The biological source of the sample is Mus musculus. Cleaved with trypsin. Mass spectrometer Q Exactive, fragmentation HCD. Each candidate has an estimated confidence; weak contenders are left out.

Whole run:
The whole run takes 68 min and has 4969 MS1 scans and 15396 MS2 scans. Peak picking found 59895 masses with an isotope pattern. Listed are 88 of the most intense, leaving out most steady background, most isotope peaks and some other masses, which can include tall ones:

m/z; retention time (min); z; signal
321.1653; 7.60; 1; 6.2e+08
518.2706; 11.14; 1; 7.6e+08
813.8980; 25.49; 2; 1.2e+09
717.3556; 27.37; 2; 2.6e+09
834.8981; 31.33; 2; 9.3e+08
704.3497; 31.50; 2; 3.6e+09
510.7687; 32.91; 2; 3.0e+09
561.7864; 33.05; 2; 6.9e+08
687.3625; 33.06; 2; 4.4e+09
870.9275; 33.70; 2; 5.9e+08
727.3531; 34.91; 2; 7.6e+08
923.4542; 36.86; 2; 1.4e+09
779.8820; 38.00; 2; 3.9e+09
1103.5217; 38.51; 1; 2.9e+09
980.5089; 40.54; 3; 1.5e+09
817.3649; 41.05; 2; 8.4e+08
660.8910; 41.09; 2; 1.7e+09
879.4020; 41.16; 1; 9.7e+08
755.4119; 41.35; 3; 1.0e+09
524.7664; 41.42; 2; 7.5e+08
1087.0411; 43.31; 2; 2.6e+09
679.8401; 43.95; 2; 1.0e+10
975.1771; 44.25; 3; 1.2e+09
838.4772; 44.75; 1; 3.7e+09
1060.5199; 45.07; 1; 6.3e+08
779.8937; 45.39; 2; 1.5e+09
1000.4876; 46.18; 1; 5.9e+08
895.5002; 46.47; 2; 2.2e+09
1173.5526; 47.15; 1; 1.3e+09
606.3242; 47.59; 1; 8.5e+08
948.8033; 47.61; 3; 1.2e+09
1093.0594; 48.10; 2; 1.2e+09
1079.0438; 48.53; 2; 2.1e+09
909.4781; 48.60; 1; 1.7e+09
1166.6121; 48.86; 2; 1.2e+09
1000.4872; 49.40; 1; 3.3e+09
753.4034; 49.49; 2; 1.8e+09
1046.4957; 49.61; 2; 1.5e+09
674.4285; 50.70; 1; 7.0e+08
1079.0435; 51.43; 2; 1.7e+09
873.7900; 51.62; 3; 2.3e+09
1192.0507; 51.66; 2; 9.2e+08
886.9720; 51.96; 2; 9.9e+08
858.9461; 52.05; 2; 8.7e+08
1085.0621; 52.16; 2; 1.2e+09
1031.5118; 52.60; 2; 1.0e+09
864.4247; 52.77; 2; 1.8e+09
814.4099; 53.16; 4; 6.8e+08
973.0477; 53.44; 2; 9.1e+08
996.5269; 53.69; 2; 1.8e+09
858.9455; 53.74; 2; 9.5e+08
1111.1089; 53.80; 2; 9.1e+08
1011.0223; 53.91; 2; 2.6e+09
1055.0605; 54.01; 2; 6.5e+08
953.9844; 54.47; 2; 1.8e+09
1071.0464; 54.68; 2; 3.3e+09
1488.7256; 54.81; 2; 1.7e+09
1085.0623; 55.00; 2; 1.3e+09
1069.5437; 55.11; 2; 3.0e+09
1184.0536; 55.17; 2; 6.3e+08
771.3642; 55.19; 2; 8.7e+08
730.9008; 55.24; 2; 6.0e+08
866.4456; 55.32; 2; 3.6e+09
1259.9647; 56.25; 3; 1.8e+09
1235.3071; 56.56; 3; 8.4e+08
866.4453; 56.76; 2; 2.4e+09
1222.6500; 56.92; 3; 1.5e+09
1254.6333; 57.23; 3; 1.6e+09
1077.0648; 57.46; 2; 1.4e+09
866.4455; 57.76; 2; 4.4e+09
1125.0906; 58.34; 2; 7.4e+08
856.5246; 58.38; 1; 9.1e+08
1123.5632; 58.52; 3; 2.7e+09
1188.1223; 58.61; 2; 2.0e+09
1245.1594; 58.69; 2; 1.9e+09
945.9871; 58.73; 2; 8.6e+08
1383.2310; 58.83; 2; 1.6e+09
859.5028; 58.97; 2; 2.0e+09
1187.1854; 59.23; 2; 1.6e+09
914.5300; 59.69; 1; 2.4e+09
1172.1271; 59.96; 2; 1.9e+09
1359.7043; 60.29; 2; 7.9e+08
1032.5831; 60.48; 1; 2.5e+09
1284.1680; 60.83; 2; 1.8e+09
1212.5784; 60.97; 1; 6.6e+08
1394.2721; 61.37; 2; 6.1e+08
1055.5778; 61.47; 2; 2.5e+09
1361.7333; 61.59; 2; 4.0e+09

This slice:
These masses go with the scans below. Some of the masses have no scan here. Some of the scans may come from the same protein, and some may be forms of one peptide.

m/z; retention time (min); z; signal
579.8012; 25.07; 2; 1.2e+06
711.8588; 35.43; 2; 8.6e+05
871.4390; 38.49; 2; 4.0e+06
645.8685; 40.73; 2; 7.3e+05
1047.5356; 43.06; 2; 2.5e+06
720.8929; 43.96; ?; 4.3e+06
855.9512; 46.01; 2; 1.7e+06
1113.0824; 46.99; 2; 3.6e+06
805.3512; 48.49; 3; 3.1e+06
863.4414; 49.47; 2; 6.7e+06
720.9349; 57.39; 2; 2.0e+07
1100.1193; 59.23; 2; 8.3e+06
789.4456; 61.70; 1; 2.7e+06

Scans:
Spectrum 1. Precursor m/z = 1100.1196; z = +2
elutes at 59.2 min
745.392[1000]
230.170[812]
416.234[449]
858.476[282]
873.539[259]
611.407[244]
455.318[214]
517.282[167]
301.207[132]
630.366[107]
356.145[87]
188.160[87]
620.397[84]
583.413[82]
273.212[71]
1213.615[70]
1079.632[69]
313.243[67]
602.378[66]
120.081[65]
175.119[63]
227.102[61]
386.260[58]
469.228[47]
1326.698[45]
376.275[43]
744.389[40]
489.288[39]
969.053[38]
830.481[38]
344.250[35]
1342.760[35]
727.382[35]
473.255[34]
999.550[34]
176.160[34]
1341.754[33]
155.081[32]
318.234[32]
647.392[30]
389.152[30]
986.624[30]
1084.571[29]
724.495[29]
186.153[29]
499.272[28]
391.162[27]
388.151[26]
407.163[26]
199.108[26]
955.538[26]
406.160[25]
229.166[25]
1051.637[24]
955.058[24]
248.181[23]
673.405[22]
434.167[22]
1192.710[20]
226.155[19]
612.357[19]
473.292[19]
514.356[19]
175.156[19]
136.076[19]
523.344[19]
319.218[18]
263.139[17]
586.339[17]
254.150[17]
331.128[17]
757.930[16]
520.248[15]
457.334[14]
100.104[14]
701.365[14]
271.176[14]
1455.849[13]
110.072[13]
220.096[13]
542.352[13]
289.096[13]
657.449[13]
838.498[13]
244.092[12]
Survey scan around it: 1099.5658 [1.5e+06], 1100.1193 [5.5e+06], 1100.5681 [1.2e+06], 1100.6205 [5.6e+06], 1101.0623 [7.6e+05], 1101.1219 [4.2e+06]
Ion assignments:
ion	m/z
b(5)	745.392
intact tag	230.170
b(2)	416.234
b(6)	858.476
y(6)	873.539
int PGVK(+229.16)	611.407
int K(+229.16)P	455.318
b(3)	517.282
b(1)	301.207
b(4)	630.366
int PEE	356.145
y(3)	620.397
a(1)	273.212
b(9)	1213.615
F immonium	120.081
int PE	227.102
int LPEE	469.228
b(10)	1326.698
a(3)	489.288
b(14)++	969.053
a(6)	830.481
y(10) isotope	1342.760
b(5)-H2O	727.382
y(10)	1341.754
int PG	155.081
y(7)	986.624
b(8)	1084.571
b(3)-H2O	499.272
int PE-CO	199.108
b(4)-H2O	612.357
int GVK(+229.16)	514.356
y(2)	263.139
int PGV	254.150
int VK(+229.16)	457.334
Peptide call: (+229.16)-ADTLDLPEELPGVK(+229.16)PF, probability 99%

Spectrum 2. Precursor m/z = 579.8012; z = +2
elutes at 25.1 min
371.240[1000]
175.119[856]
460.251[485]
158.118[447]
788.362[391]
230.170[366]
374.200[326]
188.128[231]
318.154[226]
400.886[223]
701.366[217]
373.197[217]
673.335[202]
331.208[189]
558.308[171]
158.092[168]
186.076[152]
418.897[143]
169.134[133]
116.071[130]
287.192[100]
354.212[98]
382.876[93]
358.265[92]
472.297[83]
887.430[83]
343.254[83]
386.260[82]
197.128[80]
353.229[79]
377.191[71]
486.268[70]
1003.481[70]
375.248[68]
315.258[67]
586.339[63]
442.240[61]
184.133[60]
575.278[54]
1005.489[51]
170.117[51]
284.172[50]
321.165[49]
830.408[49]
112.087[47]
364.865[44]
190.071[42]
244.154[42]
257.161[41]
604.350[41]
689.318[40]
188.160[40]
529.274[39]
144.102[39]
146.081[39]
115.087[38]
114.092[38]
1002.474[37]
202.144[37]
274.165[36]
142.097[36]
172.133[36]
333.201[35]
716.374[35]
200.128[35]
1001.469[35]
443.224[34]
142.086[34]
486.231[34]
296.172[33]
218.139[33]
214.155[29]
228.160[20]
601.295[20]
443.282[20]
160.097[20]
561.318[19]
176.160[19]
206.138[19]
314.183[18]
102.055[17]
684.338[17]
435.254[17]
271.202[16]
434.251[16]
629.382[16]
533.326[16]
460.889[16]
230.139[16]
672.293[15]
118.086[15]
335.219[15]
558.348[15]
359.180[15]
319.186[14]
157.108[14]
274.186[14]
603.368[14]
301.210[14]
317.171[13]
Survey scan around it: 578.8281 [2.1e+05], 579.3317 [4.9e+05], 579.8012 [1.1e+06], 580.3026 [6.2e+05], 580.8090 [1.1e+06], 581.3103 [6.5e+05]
Ion assignments:
ion	m/z
y(3)	371.240
y(1)	175.119
b(6)	788.362
intact tag	230.170
b(5)	673.335
b(4)	558.308
y(1)-NH3	158.092
b(1)	287.192
y(3)-NH3	354.212
a(2)	358.265
b(2)	386.260
y(3)-H2O	353.229
y(4)	486.268
R-NH3 immonium	112.087
y(2)-NH3	257.161
y(5)	601.295
b(3)	443.282
y(1)-H2O	157.108
y(2)	274.186
Peptide call: (+229.16)-GVGDDDPVR, probability 99%

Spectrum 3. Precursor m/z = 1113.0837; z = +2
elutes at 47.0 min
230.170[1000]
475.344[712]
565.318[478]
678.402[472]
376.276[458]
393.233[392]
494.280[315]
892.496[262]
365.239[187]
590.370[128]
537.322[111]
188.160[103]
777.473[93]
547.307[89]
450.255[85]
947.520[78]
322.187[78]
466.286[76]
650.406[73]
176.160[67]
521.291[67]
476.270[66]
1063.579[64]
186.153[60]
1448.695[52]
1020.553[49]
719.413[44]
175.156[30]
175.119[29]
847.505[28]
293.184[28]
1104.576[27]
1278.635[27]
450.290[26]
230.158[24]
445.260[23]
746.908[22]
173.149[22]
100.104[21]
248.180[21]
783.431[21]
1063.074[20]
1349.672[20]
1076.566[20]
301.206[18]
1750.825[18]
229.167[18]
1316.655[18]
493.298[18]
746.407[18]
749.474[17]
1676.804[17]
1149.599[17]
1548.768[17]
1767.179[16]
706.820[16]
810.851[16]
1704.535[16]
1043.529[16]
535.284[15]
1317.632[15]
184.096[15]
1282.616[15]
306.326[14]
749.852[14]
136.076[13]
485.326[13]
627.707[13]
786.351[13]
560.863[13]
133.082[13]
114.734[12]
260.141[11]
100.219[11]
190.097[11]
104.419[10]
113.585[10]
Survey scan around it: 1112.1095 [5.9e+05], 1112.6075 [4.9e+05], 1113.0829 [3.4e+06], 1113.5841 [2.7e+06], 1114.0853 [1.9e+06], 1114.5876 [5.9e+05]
Ion assignments:
ion	m/z
intact tag	230.170
y(2)	475.344
b(3)	565.318
b(4)	678.402
y(1)	376.276
b(1)	393.233
b(2)	494.280
b(6)	892.496
a(1)	365.239
y(3)	590.370
a(3)	537.322
b(5)	777.473
b(3)-H2O	547.307
y(5)	947.520
a(2)	466.286
a(4)	650.406
b(2)-H2O	476.270
y(9)	1448.695
b(7)	1020.553
y(4)	719.413
p-NH3++	1104.576
b(9)	1278.635
y(6)	1076.566
b(12)	1750.825
a(5)	749.474
b(8)	1149.599
Y immonium	136.076
Peptide call: (+229.16)-YTALVDQEEK(+100.02)EDVK(+229.16), probability 90%

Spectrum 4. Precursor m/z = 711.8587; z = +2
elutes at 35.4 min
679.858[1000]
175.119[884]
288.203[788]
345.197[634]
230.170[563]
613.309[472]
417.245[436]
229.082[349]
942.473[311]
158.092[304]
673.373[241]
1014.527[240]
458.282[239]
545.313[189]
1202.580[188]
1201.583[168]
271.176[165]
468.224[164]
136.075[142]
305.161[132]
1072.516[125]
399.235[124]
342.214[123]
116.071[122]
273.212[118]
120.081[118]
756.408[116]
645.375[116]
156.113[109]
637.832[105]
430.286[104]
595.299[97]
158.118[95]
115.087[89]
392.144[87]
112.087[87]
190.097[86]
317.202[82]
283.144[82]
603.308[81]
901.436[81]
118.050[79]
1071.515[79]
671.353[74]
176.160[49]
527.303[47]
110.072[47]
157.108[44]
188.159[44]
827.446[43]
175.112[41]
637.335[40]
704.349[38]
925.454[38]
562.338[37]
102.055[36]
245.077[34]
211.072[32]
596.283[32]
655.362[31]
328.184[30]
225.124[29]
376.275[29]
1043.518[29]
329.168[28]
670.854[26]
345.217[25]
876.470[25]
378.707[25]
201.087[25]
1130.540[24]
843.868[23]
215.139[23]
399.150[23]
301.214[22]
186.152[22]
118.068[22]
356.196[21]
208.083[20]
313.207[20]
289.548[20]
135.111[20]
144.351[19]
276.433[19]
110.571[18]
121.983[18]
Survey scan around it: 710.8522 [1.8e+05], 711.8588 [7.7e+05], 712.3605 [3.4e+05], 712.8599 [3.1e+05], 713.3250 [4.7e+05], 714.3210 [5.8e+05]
Ion assignments:
ion	m/z
p-CH4SO++	679.858
y(1)	175.119
y(2)	288.203
b(1)	345.197
intact tag	230.170
y(3)	417.245
b(7)-CH4SO	942.473
y(1)-NH3	158.092
b(4)	673.373
y(9)-CH4SO	1014.527
b(2)	458.282
b(3)	545.313
y(2)-NH3	271.176
y(3)-H2O	399.235
b(5)-CH4SO	756.408
a(4)	645.375
a(2)	430.286
R-NH3 immonium	112.087
a(1)	317.202
y(5)	603.308
y(8)-CH4SO	901.436
b(8)-CH4SO	1071.515
b(3)-H2O	527.303
y(1)-H2O	157.108
b(6)-CH4SO	827.446
E immonium	102.055
b(4)-H2O	655.362
Peptide call: (+229.16)-DLSQM(+15.99)ADELR, probability 99%

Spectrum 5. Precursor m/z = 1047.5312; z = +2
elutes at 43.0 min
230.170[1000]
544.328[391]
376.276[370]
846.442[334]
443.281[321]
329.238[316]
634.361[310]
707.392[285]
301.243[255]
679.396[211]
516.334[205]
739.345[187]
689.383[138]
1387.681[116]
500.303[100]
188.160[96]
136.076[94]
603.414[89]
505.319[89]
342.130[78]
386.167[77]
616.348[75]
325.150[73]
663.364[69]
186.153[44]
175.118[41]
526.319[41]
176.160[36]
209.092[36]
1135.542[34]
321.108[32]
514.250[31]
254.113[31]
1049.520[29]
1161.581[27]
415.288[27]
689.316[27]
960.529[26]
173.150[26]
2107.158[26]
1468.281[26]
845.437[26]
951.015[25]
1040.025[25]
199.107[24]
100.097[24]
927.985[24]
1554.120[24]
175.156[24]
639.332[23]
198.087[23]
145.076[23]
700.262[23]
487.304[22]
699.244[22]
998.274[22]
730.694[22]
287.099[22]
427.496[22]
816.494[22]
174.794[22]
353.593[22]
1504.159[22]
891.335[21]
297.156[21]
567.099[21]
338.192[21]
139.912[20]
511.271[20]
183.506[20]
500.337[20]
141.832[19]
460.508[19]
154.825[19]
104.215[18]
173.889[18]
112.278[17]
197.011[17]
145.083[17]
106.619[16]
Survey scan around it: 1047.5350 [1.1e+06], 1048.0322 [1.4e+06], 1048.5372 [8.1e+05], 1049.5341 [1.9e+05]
Ion assignments:
ion	m/z
intact tag	230.170
b(3)	544.328
y(1)	376.276
y(5)	846.442
b(2)	443.281
b(1)	329.238
y(3)	634.361
b(4)	707.392
a(1)	301.243
a(4)	679.396
a(3)	516.334
b(4)-H2O	689.383
y(10)	1387.681
Y immonium	136.076
y(2)	505.319
int PED	342.130
y(3)-H2O	616.348
b(3)-H2O	526.319
b(8)	1135.542
y(8)	1161.581
a(2)	415.288
y(2)-H2O	487.304
Peptide call: (+229.16)-VNTYPEDSLPDEEK(+229.16), probability 99%

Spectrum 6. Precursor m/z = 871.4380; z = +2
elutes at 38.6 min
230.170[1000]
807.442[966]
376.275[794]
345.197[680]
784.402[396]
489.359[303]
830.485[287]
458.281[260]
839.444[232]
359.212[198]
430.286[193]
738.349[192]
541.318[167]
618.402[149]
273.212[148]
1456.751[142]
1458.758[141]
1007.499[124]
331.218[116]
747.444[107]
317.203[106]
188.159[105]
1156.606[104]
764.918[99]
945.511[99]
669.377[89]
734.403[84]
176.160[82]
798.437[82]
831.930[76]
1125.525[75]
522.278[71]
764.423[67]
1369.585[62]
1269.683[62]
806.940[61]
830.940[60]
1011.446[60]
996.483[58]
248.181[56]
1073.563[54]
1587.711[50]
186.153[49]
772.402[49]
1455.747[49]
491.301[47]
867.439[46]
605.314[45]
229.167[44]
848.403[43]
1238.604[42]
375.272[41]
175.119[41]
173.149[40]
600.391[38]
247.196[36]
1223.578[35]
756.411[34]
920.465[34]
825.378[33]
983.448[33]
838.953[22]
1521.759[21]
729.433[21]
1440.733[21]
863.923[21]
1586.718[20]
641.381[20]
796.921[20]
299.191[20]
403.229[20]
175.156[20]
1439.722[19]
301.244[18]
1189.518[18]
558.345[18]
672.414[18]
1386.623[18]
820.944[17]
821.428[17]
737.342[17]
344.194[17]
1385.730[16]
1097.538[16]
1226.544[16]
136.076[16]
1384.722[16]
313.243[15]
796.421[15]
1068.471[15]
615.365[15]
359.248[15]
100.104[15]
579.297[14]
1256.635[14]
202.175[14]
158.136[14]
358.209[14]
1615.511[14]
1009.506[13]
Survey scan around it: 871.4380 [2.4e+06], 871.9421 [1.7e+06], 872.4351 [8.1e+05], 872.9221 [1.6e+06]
Ion assignments:
ion	m/z
intact tag	230.170
y(1)	376.275
b(1)	345.197
b(5)-CH4SO	784.402
y(2)	489.359
y(5)-CH4SO	830.485
b(2)	458.281
p-CH4SO++	839.444
a(2)	430.286
b(3)-CH4SO	541.318
y(3)	618.402
y(4)	747.444
a(1)	317.203
y(6)-CH4SO	945.511
b(4)-CH4SO	669.377
y(7)-CH4SO	1073.563
b(3)	605.314
b(5)	848.403
y(3)-H2O	600.391
y(4)-H2O	729.433
b(8)-CH4SO	1189.518
y(1)-NH3	359.248
y(6)	1009.506
Peptide call: (+229.16)-DLM(+15.99)QDM(+15.99)EELK(+229.16), probability 99%

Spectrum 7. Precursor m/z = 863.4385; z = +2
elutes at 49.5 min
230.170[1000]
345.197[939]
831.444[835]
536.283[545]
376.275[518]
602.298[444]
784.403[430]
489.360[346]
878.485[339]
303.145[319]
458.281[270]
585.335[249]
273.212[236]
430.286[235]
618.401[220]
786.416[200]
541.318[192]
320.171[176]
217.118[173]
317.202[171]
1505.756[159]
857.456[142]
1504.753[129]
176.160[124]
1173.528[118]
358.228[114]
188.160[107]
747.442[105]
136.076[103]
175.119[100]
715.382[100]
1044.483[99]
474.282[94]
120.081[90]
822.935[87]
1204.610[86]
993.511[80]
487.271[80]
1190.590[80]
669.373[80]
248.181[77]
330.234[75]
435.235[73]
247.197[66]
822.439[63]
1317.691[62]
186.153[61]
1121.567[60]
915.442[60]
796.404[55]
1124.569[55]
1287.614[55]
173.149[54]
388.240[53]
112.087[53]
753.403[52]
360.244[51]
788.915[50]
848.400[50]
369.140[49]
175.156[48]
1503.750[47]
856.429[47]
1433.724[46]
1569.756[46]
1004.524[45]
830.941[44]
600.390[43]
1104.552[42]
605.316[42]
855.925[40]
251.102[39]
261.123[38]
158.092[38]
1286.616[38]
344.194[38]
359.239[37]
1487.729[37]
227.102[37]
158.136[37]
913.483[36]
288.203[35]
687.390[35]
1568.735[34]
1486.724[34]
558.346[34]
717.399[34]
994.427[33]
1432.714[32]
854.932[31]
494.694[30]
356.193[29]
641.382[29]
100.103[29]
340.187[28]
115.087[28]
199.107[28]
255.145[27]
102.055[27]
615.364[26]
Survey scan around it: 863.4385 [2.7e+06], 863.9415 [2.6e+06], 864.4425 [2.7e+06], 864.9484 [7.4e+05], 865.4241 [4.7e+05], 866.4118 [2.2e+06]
Relative to scan 6, the neutral mass is about 16.00 Da lighter. The peaks in common include that scan's b(1), b(2), b(3), b(5), y(1), y(2), y(3) and y(4). Moved by the same mass: that scan's y(6) to 993.511.
Ion assignments:
ion	m/z
intact tag	230.170
b(1)	345.197
p-CH4SO++	831.444
y(1)	376.275
b(5)-CH4SO	784.403
y(2)	489.360
y(5)	878.485
b(2)	458.281
a(2)	430.286
y(3)	618.401
b(3)-CH4SO	541.318
a(1)	317.202
b(8)-CH4SO	1173.528
y(4)	747.442
b(7)-CH4SO	1044.483
y(8)-CH4SO	1204.610
y(6)	993.511
b(4)-CH4SO	669.373
y(9)-CH4SO	1317.691
y(7)	1121.567
b(6)-CH4SO	915.442
b(9)-CH4SO isotope	1287.614
b(5)	848.400
y(3)-H2O	600.390
y(7)-NH3	1104.552
b(3)	605.316
b(9)-CH4SO	1286.616
p-NH3++	854.932
E immonium	102.055
Peptide call: (+229.16)-DLM(+15.99)QDMEELK(+229.16), probability 90%

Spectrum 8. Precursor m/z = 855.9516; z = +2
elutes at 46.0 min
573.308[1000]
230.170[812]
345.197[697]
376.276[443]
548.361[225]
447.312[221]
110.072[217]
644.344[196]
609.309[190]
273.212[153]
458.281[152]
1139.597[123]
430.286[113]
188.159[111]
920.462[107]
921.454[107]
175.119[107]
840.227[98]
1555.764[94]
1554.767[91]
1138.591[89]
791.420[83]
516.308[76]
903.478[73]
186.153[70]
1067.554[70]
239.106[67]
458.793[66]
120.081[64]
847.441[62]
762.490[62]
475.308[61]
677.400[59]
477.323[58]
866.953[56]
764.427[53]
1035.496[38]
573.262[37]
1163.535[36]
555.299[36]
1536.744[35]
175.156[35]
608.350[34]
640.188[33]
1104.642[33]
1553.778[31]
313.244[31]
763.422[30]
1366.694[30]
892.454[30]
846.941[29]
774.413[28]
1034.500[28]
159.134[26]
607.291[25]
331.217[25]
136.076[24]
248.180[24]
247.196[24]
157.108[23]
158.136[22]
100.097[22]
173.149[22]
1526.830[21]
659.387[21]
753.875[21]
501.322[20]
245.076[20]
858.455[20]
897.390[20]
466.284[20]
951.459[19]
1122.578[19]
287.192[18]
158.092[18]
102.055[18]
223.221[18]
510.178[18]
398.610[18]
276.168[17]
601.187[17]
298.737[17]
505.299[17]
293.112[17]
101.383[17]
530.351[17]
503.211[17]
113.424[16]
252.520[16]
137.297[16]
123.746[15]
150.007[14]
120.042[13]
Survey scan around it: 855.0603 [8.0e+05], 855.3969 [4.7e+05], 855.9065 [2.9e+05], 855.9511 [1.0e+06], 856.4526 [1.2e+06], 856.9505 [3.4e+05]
Ion assignments:
ion	m/z
b(3)	573.308
intact tag	230.170
b(1)	345.197
y(1)	376.276
y(3)	548.361
y(2)	447.312
b(4)	644.344
b(2)	458.281
y(8) isotope	1139.597
a(2)	430.286
b(6)	920.462
y(8)	1138.591
b(5)	791.420
y(7)	1067.554
F immonium	120.081
p-NH3++	847.441
y(4)	677.400
b(8)	1163.535
b(3)-H2O	555.299
a(5)	763.422
y(10)	1366.694
a(6)	892.454
p-H2O++	846.941
y(5)-NH3	774.413
b(7)	1034.500
y(4)-H2O	659.387
E immonium	102.055
y(3)-H2O	530.351
Peptide call: (+229.16)-DLDAFENETAK(+229.16), probability 99%

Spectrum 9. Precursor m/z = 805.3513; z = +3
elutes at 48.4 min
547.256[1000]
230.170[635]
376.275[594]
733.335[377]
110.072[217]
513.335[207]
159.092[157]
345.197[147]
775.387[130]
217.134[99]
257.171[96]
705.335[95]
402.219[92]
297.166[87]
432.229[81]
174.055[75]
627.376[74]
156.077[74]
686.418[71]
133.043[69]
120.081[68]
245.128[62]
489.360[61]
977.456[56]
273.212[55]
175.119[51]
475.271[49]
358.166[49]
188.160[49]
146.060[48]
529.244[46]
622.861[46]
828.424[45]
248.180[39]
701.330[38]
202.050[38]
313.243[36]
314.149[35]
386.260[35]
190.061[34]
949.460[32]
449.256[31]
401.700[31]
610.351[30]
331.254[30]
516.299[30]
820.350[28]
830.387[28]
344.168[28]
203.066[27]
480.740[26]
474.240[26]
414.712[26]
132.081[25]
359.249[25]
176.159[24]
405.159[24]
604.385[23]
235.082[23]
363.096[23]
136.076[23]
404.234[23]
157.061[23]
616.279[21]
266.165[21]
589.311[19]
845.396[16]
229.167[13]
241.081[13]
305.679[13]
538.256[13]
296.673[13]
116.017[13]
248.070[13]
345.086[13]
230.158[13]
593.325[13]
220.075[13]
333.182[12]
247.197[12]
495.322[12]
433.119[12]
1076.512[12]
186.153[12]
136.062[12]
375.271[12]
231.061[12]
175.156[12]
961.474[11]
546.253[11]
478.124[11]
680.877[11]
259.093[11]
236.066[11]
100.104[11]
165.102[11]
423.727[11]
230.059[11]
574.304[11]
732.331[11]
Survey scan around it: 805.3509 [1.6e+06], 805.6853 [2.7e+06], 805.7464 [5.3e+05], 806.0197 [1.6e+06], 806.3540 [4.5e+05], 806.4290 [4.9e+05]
Ion assignments:
ion	m/z
b(3)	547.256
intact tag	230.170
y(1)	376.275
b(4)	733.335
H immonium	110.072
y(2)	513.335
W immonium	159.092
b(1)	345.197
int PF-CO	217.134
y(2)++	257.171
a(4)	705.335
b(2)	432.229
y(3)	627.376
C(cam) immonium	133.043
F immonium	120.081
int PF	245.128
b(6)	977.456
b(3)-H2O	529.244
y(4)-NH3	828.424
a(6)	949.460
y(3)-NH3	610.351
b(5)	830.387
int SD	203.066
y(5)++	480.740
y(4)-NH3++	414.712
y(1)-NH3	359.249
int PFC(+57.02)	405.159
int C(+57.02)SD	363.096
a(2)	404.234
y(3)-NH3++	305.679
y(6)++	538.256
int C(+57.02)S	248.070
int C(+57.02)SD-H2O	345.086
int C(+57.02)S-CO	220.075
y(2)-H2O	495.322
int SDDD	433.119
int DD	231.061
int C(+57.02)SDD	478.124
int C(+57.02)S-H2O	230.059
Peptide call: (+229.16)-DSDWPFC(+57.02)SDDDW(+31.99)NHK(+229.16), probability 90%

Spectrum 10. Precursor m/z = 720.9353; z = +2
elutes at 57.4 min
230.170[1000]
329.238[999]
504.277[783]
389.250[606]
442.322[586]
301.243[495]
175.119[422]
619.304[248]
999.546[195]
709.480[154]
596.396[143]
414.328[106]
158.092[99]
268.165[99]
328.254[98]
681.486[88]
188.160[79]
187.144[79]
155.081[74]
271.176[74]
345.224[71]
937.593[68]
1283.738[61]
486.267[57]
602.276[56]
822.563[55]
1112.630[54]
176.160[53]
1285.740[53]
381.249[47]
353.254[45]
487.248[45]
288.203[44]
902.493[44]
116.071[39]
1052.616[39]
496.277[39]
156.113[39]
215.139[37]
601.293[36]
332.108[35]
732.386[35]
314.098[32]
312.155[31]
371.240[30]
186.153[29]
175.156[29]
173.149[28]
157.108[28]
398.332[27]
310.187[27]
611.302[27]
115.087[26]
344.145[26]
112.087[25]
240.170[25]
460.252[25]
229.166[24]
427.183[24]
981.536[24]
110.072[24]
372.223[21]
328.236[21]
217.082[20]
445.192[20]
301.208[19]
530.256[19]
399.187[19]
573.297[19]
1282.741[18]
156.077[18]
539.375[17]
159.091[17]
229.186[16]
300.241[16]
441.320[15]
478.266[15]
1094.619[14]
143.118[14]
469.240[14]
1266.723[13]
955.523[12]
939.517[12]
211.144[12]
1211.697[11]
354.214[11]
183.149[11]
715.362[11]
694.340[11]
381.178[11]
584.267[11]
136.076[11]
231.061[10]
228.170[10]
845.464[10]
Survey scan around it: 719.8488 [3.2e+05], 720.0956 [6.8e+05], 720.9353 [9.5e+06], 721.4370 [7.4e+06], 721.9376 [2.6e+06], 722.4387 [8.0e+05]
Ion assignments:
ion	m/z
intact tag	230.170
b(1)	329.238
y(4)	504.277
y(3)	389.250
b(2)	442.322
a(1)	301.243
y(1)	175.119
y(5)	619.304
y(9)	999.546
b(5)	709.480
b(4)	596.396
a(2)	414.328
y(1)-NH3	158.092
int LPG	268.165
a(5)	681.486
int TL-CO	187.144
int PG	155.081
y(2)-NH3	271.176
b(7)	937.593
y(4)-H2O	486.267
y(5)-NH3	602.276
b(6)	822.563
y(10)	1112.630
int LPGI	381.249
y(4)-NH3	487.248
y(2)	288.203
y(8)	902.493
b(8)	1052.616
int PGILN(+0.98)	496.277
int TL	215.139
y(5)-H2O	601.293
int N(+0.98)DT	332.108
y(6)	732.386
int N(+0.98)DT-H2O	314.098
y(3)-H2O	371.240
y(1)-H2O	157.108
int PGILN(+0.98)D	611.302
int LN(+0.98)D	344.145
R-NH3 immonium	112.087
y(9)-H2O	981.536
y(3)-NH3	372.223
int DT	217.082
int LN(+0.98)DT	445.192
b(3)	539.375
y(10)-H2O	1094.619
int LP	211.144
int LP-CO	183.149
y(6)-NH3	715.362
int N(+0.98)D	231.061
y(7)	845.464
Peptide call: (+229.16)-VLPGILN(+0.98)DTLR, probability 99%

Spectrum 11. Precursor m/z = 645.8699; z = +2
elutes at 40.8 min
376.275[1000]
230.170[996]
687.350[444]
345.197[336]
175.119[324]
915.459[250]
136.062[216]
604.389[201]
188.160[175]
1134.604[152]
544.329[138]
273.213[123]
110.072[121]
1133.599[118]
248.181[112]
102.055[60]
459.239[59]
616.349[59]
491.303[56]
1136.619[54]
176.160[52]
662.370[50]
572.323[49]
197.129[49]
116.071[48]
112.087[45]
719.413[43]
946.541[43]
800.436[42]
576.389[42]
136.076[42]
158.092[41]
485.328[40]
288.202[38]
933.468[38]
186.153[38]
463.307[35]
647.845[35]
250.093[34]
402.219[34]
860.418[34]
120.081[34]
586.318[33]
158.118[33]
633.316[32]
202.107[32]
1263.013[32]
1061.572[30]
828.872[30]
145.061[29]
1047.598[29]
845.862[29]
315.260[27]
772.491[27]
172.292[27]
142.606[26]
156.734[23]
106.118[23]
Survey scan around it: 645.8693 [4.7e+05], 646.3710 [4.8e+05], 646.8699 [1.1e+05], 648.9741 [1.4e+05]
Ion assignments:
ion	m/z
y(1)	376.275
intact tag	230.170
b(5)	687.350
b(1)	345.197
b(7)	915.459
y(3)	604.389
a(4)	544.329
b(3)	459.239
y(2)	491.303
b(4)	572.323
y(4)	719.413
y(7)	946.541
b(6)	800.436
b(2)	402.219
Peptide call: (+229.16)-DGGLDLDK(+229.16), probability 99%

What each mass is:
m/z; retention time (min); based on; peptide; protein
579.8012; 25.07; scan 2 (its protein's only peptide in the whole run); (+229.16)-GVGDDDPVR; Ibtk (rests on one peptide)
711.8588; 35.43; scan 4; (+229.16)-DLSQM(+15.99)ADELR; a variant or close relative of Naa10
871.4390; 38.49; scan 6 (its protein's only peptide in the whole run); (+229.16)-DLM(+15.99)QDM(+15.99)EELK(+229.16); Clip1 (rests on one peptide)
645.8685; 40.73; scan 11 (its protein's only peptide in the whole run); (+229.16)-DGGLDLDK(+229.16); Arhgef17 (rests on one peptide)
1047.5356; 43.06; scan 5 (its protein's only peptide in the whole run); (+229.16)-VNTYPEDSLPDEEK(+229.16); Map4k5 (rests on one peptide)
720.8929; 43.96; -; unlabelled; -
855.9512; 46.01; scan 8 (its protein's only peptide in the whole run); (+229.16)-DLDAFENETAK(+229.16); Chd1l (rests on one peptide)
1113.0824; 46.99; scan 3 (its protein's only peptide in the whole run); (+229.16)-YTALVDQEEK(+100.02)EDVK(+229.16); Atp5pd (rests on one peptide)
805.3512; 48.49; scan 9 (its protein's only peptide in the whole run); (+229.16)-DSDWPFC(+57.02)SDDDW(+31.99)NHK(+229.16); Fga (rests on one peptide)
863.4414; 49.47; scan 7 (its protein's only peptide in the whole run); (+229.16)-DLM(+15.99)QDMEELK(+229.16); Clip1 (rests on one peptide)
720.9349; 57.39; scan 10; (+229.16)-VLPGILN(+0.98)DTLR; Klhl40
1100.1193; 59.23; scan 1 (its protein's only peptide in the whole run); (+229.16)-ADTLDLPEELPGVK(+229.16)PF; Mmut (rests on one peptide)
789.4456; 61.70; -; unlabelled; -